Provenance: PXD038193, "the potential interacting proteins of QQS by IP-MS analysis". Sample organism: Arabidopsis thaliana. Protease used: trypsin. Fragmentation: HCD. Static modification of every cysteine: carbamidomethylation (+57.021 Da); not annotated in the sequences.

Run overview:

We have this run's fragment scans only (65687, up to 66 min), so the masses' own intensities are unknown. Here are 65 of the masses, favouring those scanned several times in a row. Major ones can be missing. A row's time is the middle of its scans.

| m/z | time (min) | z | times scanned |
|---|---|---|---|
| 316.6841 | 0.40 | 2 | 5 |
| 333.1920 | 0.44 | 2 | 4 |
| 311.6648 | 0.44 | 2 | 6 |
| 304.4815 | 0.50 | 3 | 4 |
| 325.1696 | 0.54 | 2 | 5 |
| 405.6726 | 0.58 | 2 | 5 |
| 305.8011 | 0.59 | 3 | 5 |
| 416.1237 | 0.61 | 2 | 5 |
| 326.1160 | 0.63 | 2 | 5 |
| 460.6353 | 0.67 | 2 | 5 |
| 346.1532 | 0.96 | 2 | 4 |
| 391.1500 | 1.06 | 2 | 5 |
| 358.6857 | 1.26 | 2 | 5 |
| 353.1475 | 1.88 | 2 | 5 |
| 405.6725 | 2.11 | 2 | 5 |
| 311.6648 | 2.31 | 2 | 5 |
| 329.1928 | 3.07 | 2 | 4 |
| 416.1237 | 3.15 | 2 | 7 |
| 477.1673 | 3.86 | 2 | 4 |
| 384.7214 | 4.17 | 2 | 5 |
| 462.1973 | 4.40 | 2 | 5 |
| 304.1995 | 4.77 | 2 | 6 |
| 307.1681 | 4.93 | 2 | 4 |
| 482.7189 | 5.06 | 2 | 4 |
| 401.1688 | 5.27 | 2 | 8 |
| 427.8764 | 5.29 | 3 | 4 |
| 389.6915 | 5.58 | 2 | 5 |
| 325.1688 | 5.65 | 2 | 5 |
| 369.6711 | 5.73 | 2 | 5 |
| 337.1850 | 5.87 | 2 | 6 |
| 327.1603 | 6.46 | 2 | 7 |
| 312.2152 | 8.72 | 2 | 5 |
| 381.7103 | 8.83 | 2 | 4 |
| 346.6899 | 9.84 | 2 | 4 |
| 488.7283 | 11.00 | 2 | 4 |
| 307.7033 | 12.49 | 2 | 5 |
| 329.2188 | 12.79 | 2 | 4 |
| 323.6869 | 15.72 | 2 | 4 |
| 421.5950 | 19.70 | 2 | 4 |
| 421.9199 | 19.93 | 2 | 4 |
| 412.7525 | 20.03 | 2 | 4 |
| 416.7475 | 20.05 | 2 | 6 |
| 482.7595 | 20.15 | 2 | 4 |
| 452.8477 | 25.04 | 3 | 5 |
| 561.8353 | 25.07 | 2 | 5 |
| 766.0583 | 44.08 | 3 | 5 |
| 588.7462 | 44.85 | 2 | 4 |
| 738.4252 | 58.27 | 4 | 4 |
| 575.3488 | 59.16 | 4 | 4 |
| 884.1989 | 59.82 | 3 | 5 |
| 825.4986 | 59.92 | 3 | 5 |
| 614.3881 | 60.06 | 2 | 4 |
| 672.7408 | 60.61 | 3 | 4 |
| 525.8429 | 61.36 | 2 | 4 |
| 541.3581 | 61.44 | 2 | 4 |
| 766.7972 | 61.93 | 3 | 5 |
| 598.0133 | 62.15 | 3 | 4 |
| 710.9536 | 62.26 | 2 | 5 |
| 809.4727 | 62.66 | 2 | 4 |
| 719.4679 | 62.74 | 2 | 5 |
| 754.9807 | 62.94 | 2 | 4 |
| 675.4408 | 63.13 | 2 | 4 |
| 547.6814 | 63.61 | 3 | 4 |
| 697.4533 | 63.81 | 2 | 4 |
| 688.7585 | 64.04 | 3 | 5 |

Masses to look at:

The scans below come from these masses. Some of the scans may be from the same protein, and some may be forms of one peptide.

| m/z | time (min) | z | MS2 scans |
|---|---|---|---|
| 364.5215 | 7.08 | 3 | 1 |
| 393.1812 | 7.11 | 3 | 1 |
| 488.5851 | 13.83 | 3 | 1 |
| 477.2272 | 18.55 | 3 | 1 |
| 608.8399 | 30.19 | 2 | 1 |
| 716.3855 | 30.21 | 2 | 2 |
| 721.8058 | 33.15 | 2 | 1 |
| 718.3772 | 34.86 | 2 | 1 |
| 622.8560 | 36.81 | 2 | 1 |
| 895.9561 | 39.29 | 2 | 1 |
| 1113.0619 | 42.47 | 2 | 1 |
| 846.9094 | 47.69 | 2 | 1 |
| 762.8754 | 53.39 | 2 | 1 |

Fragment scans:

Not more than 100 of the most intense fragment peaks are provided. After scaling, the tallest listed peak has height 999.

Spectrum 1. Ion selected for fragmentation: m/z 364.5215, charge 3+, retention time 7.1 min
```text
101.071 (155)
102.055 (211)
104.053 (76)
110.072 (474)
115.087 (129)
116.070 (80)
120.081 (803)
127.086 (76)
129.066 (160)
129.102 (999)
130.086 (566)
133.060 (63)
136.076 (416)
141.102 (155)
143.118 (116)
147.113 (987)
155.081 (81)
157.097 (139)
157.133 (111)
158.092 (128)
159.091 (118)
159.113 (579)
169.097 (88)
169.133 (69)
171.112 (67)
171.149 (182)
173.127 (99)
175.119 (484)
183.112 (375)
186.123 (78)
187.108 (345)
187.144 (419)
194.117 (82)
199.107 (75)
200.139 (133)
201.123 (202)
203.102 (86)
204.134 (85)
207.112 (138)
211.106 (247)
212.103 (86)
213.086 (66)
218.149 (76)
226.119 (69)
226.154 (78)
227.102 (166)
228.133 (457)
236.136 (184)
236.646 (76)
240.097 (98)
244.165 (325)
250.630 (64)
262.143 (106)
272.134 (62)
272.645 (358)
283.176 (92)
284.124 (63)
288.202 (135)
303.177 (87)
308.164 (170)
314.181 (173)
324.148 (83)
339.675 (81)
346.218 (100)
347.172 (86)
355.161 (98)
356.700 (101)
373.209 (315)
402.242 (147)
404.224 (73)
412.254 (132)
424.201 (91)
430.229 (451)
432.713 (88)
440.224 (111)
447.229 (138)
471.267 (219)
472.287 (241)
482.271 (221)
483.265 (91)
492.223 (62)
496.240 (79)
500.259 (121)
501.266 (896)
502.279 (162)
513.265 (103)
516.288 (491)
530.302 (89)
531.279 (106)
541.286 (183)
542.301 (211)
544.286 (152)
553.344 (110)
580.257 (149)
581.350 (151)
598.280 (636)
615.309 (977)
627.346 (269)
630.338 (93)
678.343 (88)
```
Top candidate: AGVWHHTQR
Estimated confidence: 90%
Also possible: none found
Peak assignments: a2+ = 101.071; Imm-H = 110.072; b2+ = 129.066; y1-NH3+ = 158.092; Imm-W = 159.091; y1+ = 175.119; a3+ = 200.139; b3+ = 228.133; y4-H2O++ = 262.143; y2+ = 303.177; y5++ = 339.675; y3+ = 404.224; y6-NH3++ = 424.201; y6++ = 432.713; y4+ = 541.286; y5+ = 678.343

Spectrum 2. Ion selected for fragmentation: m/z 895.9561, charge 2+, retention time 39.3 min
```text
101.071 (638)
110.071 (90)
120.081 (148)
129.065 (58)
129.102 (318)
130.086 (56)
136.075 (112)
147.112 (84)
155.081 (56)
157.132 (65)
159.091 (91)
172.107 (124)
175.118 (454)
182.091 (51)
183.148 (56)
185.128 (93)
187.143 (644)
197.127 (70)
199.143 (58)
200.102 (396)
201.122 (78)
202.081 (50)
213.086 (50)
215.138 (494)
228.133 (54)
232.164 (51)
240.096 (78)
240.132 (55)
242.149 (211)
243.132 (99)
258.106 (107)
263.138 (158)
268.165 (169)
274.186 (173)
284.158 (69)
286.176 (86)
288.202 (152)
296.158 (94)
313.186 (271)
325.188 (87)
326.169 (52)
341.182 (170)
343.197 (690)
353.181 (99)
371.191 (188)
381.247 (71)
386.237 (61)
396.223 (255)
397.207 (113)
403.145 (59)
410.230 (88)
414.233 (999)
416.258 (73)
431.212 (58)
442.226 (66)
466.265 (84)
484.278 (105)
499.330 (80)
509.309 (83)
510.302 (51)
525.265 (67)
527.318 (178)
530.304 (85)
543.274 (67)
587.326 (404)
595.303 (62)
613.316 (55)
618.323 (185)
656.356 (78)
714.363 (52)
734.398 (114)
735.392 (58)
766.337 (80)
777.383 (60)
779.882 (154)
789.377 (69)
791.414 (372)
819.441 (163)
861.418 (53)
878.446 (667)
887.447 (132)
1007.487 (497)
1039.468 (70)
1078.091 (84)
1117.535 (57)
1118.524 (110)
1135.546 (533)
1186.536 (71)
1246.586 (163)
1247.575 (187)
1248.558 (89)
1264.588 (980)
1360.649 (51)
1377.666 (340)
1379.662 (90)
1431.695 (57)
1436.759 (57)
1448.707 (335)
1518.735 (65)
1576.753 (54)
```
Top candidate: TLQAIEQESGFGNQLR
Estimated confidence: 99%
Also possible: none found
Peak assignments: Imm-Q = 101.071; Imm-F = 120.081; int AI-CO = 157.132; int QA-CO = 172.107; y1+ = 175.118; int AI = 185.128; a2+ = 187.143; b2-H2O+ = 197.127; int QA = 200.102; b2+ = 215.138; int EQ-H2O = 240.096; int LQ = 242.149; int IE = 243.132; int EQ = 258.106; y2+ = 288.202; int LQA = 313.186; b3-H2O+ = 325.188; b3-NH3+ = 326.169; b3+ = 343.197; int IEQ-H2O = 353.181; int IEQ = 371.191; a4+ = 386.237; b4-H2O+ = 396.223; b4-NH3+ = 397.207; b4+ = 414.233; y3+ = 416.258; y8-NH3++ = 431.212; int QAIE = 442.226; b5-H2O+ = 509.309; b5+ = 527.318; y4+ = 530.304; y5+ = 587.326; b6+ = 656.356; y6+ = 734.398; y14-H2O++ = 779.882; y7+ = 791.414; y8-NH3+ = 861.418; y8+ = 878.446; prec-NH3++ = 887.447; y9+ = 1007.487; y10-H2O+ = 1117.535; y10-NH3+ = 1118.524; y10+ = 1135.546; y11-H2O+ = 1246.586; y11+ = 1264.588; y12-NH3+ = 1360.649; y12+ = 1377.666; y13-NH3+ = 1431.695; y13+ = 1448.707; y14+ = 1576.753

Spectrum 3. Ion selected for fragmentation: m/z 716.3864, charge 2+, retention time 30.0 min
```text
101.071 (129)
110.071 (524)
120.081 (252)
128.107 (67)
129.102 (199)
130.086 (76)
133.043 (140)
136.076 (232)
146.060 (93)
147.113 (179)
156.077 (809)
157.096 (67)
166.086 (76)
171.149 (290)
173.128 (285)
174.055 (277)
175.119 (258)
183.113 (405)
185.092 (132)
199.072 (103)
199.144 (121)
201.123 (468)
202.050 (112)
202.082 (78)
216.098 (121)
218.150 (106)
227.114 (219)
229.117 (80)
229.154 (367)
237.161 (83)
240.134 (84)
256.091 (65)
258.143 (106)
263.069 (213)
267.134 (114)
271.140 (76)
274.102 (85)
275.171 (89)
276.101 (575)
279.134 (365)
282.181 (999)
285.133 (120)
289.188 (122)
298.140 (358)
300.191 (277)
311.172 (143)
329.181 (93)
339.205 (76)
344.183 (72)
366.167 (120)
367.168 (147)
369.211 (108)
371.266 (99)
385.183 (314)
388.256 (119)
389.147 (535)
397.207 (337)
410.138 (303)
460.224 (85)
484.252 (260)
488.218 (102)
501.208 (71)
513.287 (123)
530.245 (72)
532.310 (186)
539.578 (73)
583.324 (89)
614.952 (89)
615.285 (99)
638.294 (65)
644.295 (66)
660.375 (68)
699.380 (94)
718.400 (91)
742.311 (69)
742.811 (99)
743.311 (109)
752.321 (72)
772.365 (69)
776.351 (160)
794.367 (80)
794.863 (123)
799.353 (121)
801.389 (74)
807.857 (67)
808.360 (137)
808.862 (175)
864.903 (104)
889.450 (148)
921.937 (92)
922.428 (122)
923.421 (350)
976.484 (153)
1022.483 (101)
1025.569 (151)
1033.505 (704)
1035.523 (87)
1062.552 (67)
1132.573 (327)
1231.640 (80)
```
Top candidate: VTVVGSGNWGSVAAK
Estimated confidence: 99%
Also possible: none found
Peak assignments: y1-H2O+ = 129.102; y1-NH3+ = 130.086; y1+ = 147.113; a2+ = 173.128; b2-H2O+ = 183.113; b2+ = 201.123; int GSG = 202.082; y2+ = 218.150; int SVA-H2O = 240.134; int SVA = 258.143; b3-H2O+ = 282.181; y3+ = 289.188; b3+ = 300.191; int SVAA = 329.181; y4+ = 388.256; y6+ = 532.310; y9+ = 889.450; y10+ = 976.484; y11+ = 1033.505; y12+ = 1132.573; y13+ = 1231.640

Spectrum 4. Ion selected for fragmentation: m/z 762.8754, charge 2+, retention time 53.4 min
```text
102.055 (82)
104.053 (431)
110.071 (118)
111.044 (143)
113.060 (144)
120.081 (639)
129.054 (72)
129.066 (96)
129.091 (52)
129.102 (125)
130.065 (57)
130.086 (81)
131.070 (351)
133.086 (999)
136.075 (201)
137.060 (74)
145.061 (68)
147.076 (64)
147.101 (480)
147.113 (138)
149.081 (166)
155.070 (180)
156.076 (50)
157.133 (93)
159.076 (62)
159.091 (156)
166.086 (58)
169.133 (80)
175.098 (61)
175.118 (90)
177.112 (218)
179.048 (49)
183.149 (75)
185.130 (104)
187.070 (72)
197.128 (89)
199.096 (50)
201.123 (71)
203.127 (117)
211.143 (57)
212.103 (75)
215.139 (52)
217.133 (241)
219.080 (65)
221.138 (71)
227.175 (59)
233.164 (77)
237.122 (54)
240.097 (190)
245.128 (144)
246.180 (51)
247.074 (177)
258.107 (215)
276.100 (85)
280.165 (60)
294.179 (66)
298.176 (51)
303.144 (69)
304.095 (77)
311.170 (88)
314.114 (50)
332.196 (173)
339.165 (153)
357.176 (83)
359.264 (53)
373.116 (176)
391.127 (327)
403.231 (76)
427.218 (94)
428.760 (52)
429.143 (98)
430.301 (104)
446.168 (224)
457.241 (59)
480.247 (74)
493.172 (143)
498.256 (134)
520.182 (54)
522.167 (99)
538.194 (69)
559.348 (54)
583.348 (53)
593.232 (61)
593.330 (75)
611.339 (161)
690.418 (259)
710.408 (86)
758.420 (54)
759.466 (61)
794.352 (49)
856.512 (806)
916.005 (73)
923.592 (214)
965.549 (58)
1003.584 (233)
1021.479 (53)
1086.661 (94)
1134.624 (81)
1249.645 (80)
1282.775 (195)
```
Top candidate: SGMDMFPSIEALVK
Estimated confidence: 99%
Also possible: none found
Peak assignments: Imm-E = 102.055; Imm-M = 104.053; Imm-F = 120.081; y1-H2O+ = 129.102; y1-NH3+ = 130.086; b2+ = 145.061; y1+ = 147.113; y2+ = 246.180; b3+ = 276.100; int PSI-H2O = 280.165; int PSI = 298.176; int GMD = 304.095; y3+ = 359.264; b4-H2O+ = 373.116; b4+ = 391.127; int PSIE = 427.218; y8++ = 428.760; y4+ = 430.301; int PSIEA = 498.256; b5+ = 522.167; y5+ = 559.348; int PSIEAL = 611.339; y7+ = 759.466; y8+ = 856.512; y9+ = 1003.584; y10+ = 1134.624; y11+ = 1249.645

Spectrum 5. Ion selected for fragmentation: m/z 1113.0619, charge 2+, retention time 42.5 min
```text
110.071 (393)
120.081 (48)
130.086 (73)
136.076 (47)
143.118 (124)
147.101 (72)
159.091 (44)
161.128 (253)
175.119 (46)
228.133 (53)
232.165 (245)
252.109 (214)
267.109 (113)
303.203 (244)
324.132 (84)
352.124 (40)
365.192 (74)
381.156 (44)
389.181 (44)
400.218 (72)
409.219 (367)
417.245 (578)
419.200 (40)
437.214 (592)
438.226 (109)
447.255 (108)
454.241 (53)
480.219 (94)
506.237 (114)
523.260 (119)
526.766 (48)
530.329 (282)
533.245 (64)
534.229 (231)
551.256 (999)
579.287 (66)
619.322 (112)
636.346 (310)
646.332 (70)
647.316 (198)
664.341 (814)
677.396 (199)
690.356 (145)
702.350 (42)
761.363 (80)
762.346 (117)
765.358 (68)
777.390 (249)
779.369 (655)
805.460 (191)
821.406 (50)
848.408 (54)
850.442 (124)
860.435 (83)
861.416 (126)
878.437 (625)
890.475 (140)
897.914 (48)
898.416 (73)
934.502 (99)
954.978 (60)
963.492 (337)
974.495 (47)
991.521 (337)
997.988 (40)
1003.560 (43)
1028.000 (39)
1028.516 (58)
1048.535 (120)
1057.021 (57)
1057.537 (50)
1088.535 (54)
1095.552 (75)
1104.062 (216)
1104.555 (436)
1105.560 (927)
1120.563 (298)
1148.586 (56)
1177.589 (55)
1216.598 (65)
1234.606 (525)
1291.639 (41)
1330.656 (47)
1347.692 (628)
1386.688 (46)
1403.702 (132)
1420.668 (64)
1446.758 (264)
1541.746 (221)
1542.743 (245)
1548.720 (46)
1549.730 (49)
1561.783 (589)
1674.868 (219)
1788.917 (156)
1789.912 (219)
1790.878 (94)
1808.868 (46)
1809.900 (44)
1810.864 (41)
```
Top candidate: unassigned

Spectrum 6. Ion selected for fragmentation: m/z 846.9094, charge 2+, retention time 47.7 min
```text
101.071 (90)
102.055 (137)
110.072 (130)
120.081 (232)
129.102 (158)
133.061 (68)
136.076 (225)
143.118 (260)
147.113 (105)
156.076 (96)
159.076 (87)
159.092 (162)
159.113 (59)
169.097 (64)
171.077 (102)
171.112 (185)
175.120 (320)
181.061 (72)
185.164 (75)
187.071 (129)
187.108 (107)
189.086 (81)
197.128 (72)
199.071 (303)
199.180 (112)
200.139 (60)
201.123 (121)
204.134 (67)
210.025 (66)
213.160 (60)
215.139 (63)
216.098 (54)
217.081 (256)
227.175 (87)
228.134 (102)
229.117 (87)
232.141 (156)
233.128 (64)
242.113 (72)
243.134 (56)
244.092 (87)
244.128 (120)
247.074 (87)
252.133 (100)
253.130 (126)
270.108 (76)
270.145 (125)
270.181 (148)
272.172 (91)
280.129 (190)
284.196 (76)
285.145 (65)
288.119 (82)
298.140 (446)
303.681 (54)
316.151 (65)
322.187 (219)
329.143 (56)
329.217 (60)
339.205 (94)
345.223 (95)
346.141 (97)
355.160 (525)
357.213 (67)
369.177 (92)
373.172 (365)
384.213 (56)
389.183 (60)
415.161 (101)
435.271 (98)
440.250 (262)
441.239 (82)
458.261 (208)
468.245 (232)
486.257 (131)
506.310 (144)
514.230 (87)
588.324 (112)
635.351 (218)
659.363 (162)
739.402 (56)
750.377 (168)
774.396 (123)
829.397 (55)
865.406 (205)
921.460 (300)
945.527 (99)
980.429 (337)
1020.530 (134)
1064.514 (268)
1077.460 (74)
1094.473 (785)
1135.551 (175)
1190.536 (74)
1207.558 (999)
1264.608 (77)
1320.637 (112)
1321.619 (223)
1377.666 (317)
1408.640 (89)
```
Top candidate: ESVGILNDDDEALFR
Estimated confidence: 99%
Also possible: none found
Peak assignments: a1+ = 102.055; Imm-F = 120.081; int GI-CO = 143.118; int SV-CO = 159.113; int SV-H2O = 169.097; int GI = 171.112; y1+ = 175.120; int SV = 187.108; a2+ = 189.086; b2-H2O+ = 199.071; int IL-CO = 199.180; int LN-CO = 200.139; b2+ = 217.081; int IL = 227.175; int LN = 228.134; int SVG = 244.128; int VGI = 270.181; int GIL = 284.196; b3-H2O+ = 298.140; b3+ = 316.151; y2+ = 322.187; b4-H2O+ = 355.160; int SVGI = 357.213; b4+ = 373.172; y3+ = 435.271; a5+ = 458.261; b5-H2O+ = 468.245; b5+ = 486.257; y4+ = 506.310; y5+ = 635.351; y6+ = 750.377; y7+ = 865.406; y8+ = 980.429; y9+ = 1094.473; y10-NH3+ = 1190.536; y10+ = 1207.558; y11+ = 1320.637; y12+ = 1377.666

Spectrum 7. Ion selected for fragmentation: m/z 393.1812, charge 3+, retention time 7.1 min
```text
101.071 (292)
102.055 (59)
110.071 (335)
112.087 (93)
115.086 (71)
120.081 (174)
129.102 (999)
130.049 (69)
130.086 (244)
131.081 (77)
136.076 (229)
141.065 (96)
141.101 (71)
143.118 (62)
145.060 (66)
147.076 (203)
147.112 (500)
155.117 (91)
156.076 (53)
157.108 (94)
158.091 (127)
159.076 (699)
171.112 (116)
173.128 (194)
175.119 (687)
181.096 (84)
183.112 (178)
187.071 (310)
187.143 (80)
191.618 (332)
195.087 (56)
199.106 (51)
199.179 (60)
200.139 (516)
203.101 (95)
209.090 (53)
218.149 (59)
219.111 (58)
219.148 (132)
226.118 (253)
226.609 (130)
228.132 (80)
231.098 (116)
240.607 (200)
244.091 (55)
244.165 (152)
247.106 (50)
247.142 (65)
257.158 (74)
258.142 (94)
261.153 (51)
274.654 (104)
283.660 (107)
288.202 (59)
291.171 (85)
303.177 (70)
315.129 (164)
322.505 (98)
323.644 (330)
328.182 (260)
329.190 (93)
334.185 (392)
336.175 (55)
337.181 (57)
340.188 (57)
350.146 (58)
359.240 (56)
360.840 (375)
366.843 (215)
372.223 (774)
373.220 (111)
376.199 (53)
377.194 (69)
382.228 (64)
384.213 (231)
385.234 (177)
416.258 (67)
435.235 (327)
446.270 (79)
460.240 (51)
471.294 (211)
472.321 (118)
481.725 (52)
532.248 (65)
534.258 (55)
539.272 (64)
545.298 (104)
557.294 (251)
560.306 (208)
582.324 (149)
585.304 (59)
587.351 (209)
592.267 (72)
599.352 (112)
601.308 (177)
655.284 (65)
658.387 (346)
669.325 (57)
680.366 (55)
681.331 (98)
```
Top candidate: not identified

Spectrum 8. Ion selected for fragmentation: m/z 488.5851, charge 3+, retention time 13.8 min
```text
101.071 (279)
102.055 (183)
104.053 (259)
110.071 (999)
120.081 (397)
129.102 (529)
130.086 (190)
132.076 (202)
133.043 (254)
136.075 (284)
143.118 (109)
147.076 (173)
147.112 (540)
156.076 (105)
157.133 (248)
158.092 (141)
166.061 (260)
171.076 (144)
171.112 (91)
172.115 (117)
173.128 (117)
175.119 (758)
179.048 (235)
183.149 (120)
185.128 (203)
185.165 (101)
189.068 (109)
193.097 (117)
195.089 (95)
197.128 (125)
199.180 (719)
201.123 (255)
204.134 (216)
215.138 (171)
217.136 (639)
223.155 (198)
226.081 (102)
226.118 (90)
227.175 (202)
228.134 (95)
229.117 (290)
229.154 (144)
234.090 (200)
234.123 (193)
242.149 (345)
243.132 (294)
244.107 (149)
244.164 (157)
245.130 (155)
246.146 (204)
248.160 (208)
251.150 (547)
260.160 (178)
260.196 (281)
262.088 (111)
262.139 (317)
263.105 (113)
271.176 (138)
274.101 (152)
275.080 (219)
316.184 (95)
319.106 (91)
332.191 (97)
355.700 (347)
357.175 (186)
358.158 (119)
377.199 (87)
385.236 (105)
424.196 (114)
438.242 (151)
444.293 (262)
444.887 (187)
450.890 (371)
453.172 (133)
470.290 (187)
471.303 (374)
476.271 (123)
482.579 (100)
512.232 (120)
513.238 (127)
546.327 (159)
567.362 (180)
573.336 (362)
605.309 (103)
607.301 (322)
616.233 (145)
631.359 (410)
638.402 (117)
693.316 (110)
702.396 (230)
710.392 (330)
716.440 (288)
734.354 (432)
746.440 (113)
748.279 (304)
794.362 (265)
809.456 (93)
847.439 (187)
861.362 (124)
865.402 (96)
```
Top candidate: LHSGEMVHEAVVR
Estimated confidence: 99%
Also possible: none found
Peak assignments: Imm-E = 102.055; Imm-M = 104.053; Imm-H = 110.071; y1-NH3+ = 158.092; y1+ = 175.119; a2+ = 223.155; b2+ = 251.150; int SGE = 274.101; y6++ = 355.700; y4+ = 444.293; y12+++ = 450.890; prec-H2O+++ = 482.579; y5+ = 573.336; y11++ = 607.301; y6+ = 710.392; y7+ = 809.456

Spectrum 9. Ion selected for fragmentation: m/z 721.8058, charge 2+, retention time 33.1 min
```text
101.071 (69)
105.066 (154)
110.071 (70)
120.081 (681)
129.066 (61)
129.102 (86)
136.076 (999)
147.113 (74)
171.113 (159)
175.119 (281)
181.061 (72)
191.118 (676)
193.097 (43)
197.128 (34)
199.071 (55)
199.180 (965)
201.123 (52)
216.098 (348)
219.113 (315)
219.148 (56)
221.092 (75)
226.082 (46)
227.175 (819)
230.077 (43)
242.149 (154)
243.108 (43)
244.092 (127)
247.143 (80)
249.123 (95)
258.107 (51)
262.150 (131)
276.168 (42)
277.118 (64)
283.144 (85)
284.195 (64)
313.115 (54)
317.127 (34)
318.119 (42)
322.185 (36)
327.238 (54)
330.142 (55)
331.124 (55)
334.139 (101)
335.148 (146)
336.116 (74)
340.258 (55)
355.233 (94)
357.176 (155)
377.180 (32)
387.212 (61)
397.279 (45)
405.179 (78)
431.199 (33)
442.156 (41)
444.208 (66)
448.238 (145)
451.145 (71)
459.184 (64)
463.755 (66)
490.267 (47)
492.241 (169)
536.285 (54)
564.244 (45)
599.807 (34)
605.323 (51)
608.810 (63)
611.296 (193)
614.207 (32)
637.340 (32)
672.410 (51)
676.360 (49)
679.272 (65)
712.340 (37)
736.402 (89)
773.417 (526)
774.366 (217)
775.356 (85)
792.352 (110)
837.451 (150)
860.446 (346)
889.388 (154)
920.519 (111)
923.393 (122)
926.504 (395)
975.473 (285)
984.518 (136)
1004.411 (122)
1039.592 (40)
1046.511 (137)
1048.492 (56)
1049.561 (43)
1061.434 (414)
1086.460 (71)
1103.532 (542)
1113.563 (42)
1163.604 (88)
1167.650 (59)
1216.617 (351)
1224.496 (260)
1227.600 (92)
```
Top candidate: AFYGDDYYICR
Estimated confidence: 99%
Also possible: none found
Peak assignments: Imm-F = 120.081; Imm-Y = 136.076; y1+ = 175.119; a2+ = 191.118; b2+ = 219.113; y2-NH3+ = 318.119; y2+ = 335.148; int YGD = 336.116; y3+ = 448.238; int YGDD = 451.145; y4+ = 611.296; y5+ = 774.366; y6+ = 889.388; y7+ = 1004.411; y8+ = 1061.434; y9+ = 1224.496
Probably co-isolated: LILGADSPAITESR/2 at m/z 721.90, with b2+ = 227.175; y2+ = 262.150; b3+ = 340.258; b4+ = 397.279; y4+ = 492.241; y5+ = 605.323; y6+ = 676.360; y7+ = 773.417; y8+ = 860.446; y9+ = 975.473; y10+ = 1046.511; y11+ = 1103.532; y12+ = 1216.617

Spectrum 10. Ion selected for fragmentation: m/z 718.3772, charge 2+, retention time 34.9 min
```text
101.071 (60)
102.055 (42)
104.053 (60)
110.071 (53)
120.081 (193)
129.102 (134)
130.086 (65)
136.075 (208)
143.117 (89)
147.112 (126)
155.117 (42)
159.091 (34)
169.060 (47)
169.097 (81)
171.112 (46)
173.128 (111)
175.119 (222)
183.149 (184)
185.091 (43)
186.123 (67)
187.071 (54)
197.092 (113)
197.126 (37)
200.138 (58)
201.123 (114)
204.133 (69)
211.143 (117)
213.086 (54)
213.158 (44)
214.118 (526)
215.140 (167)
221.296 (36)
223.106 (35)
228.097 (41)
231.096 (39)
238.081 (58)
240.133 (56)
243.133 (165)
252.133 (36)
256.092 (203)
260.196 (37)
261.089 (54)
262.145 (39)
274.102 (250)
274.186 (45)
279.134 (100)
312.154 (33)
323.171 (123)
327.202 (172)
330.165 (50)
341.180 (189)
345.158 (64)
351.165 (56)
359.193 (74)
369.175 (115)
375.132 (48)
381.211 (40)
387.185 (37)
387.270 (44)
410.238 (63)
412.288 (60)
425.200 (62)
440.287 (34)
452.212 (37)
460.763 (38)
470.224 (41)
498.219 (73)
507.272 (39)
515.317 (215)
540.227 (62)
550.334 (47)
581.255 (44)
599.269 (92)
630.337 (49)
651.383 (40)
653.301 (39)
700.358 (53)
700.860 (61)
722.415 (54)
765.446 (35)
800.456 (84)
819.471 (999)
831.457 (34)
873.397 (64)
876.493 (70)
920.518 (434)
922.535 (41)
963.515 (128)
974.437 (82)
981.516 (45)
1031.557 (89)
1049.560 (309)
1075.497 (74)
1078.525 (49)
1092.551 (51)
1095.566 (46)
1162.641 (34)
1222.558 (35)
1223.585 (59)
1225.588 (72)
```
Top candidate: EGSLETPATYIVR
Estimated confidence: 99%
Also possible: none found
Peak assignments: a1+ = 102.055; Imm-Y = 136.075; b2-H2O+ = 169.060; y1+ = 175.119; b2+ = 187.071; b3-H2O+ = 256.092; b3+ = 274.102; y2+ = 274.186; int SLE-H2O = 312.154; int SLE = 330.165; a4+ = 359.193; b4-H2O+ = 369.175; b4+ = 387.185; y3+ = 387.270; y7++ = 410.238; y8++ = 460.763; b5-H2O+ = 498.219; y4+ = 550.334; b6-H2O+ = 599.269; y5+ = 651.383; y6+ = 722.415; y7+ = 819.471; y8+ = 920.518; y9-H2O+ = 1031.557; y9+ = 1049.560; y10+ = 1162.641
Probably co-isolated: VNMEYGLDPTIGK/2 at m/z 718.86, with y1+ = 147.112; y2+ = 204.133; b2+ = 214.118; b3+ = 345.158; y5+ = 515.317; y9+ = 963.515; y10+ = 1092.551

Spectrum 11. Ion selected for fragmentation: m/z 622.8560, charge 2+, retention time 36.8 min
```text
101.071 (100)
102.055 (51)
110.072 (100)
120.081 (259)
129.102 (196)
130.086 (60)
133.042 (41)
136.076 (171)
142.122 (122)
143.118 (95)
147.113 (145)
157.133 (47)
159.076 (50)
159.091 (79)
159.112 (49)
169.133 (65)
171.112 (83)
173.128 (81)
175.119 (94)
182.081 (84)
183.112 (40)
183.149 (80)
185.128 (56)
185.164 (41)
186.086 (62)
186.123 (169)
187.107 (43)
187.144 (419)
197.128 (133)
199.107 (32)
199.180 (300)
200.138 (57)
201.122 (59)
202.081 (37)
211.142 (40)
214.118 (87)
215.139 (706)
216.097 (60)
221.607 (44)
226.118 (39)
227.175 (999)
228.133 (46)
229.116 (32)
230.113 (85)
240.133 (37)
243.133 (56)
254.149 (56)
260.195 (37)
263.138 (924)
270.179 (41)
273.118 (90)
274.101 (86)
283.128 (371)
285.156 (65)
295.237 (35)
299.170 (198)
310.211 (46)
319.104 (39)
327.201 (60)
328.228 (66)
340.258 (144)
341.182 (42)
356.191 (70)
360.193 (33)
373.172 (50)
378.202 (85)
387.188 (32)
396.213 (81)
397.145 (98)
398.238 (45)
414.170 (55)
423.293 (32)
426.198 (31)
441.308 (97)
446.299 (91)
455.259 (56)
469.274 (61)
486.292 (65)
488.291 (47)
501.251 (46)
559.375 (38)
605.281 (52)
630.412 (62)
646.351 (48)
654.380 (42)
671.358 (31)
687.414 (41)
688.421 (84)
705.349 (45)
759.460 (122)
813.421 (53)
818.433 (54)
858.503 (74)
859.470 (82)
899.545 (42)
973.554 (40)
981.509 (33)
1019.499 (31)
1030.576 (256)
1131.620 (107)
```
Top candidate: ITGDVEAISLVK
Estimated confidence: 99%
Also possible: none found
Peak assignments: Imm-E = 102.055; y1-H2O+ = 129.102; y1-NH3+ = 130.086; y1+ = 147.113; a2+ = 187.144; b2-H2O+ = 197.128; b2+ = 215.139; b3-H2O+ = 254.149; int TGD = 274.101; int TGDV = 373.172; b4+ = 387.188; y4+ = 446.299; y5+ = 559.375; y6+ = 630.412; y7+ = 759.460; y9+ = 973.554; b10-H2O+ = 981.509; y10+ = 1030.576; y11+ = 1131.620

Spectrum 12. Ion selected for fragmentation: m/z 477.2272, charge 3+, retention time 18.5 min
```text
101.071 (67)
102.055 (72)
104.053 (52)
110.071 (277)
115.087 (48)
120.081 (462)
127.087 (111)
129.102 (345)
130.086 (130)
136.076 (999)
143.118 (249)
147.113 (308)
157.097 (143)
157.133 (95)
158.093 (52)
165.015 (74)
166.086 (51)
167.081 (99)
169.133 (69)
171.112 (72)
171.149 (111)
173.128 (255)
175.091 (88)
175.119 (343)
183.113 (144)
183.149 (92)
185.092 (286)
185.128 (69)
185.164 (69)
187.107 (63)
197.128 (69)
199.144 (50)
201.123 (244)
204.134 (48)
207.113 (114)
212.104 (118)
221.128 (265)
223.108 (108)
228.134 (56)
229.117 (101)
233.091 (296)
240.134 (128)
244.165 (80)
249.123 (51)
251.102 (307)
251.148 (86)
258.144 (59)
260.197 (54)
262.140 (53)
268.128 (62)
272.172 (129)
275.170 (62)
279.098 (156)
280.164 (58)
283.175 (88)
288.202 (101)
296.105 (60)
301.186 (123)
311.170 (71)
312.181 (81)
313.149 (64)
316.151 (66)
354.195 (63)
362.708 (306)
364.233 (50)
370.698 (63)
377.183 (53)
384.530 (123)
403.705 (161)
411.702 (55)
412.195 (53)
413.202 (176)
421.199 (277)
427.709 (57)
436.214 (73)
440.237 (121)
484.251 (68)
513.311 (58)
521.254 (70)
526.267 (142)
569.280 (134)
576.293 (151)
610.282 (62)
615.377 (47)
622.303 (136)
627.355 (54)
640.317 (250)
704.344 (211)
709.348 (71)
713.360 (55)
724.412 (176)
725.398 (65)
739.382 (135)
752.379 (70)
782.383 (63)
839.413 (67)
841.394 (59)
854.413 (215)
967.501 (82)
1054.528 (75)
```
Top candidate: YDPSIDVAEQHR
Estimated confidence: 99%
Also possible: none found
Peak assignments: Imm-Q = 101.071; Imm-E = 102.055; Imm-H = 110.071; Imm-Y = 136.076; y1-NH3+ = 158.093; y1+ = 175.119; a2+ = 251.102; b2+ = 279.098; y2+ = 312.181; int SID = 316.151; y10+++ = 384.530; int DPSI = 413.202; y7++ = 427.709; y3+ = 440.237; y8++ = 484.251; y4+ = 569.280; y10++ = 576.293; y5-H2O+ = 622.303; y5+ = 640.317; y6+ = 739.382; y7+ = 854.413; y8+ = 967.501; y9+ = 1054.528

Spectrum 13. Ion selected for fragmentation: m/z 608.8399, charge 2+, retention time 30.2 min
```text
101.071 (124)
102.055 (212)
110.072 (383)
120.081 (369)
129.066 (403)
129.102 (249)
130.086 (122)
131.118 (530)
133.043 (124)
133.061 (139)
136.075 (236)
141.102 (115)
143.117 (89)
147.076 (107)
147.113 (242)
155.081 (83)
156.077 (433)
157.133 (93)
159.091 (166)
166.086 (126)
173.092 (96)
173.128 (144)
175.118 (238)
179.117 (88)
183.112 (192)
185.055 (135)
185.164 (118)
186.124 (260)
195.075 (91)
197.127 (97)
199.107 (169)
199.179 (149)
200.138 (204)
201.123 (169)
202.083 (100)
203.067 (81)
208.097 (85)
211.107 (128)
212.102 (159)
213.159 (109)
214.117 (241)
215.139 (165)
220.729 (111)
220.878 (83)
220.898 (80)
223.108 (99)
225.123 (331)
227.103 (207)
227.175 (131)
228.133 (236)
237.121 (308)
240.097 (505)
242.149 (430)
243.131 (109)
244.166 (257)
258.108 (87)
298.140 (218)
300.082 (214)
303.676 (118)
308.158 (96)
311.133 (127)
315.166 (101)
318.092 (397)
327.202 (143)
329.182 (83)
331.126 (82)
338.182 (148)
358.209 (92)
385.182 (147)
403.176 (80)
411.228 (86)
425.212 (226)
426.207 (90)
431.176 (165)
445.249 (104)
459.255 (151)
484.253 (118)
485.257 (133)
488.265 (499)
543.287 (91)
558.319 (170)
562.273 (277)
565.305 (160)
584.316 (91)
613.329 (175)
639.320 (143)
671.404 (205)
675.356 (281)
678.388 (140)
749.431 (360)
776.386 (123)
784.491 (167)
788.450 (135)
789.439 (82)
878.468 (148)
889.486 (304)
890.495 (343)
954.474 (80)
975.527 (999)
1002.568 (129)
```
Top candidate: LQPEAIVQYR
Estimated confidence: 99%
Also possible: none found
Peak assignments: Imm-Q = 101.071; Imm-E = 102.055; Imm-Y = 136.075; y1+ = 175.118; b2-NH3+ = 225.123; b2+ = 242.149; int PEA = 298.140; y2+ = 338.182; y8++ = 488.265; y9-H2O++ = 543.287; y4+ = 565.305; y5+ = 678.388; y6+ = 749.431; y7+ = 878.468; y8+ = 975.527
Probably co-isolated: DSDIILVTNPK/2 at m/z 607.84, with y1+ = 147.113; b2+ = 203.067; y2+ = 244.166; b3+ = 318.092; y3+ = 358.209; b4+ = 431.176; y4+ = 459.255; y5+ = 558.319; y6+ = 671.404; y7+ = 784.491

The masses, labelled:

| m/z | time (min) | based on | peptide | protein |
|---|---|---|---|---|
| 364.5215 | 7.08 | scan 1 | AGVWHHTQR | NUP107 |
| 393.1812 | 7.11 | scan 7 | unknown | - |
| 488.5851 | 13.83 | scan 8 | LHSGEMVHEAVVR | NUP107 |
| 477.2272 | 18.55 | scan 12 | YDPSIDVAEQHR | NUP107 |
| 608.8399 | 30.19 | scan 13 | LQPEAIVQYR | DHAPRD |
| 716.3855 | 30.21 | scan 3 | VTVVGSGNWGSVAAK | DHAPRD |
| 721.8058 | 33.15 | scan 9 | AFYGDDYYICR | soluble epoxide hydrolase (A0A7G2EFD3) |
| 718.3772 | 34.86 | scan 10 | EGSLETPATYIVR | NUP107 |
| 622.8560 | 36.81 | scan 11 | ITGDVEAISLVK | DHAPRD |
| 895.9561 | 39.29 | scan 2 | TLQAIEQESGFGNQLR | NUP107 |
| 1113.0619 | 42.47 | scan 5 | unknown | - |
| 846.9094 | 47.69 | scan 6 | ESVGILNDDDEALFR | NUP107 |
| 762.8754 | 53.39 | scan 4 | SGMDMFPSIEALVK | NUP107 |

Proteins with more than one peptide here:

- Scans 1, 2, 4, 6, 8, 10 and 12: 7 peptides of Nuclear pore complex protein NUP107 (NUP107, Q8L748). These scans cover residues 94-108, 273-281, 355-368, 374-389, 506-518, 689-700 and 1010-1022 of its 1101 residues.
- Scans 3, 11 and 13: 3 peptides of Glycerol-3-phosphate dehydrogenase [NAD(+)] 1, chloroplastic (DHAPRD, Q9SCX9). These scans cover residues 57-71, 161-172 and 387-396 of its 400 residues.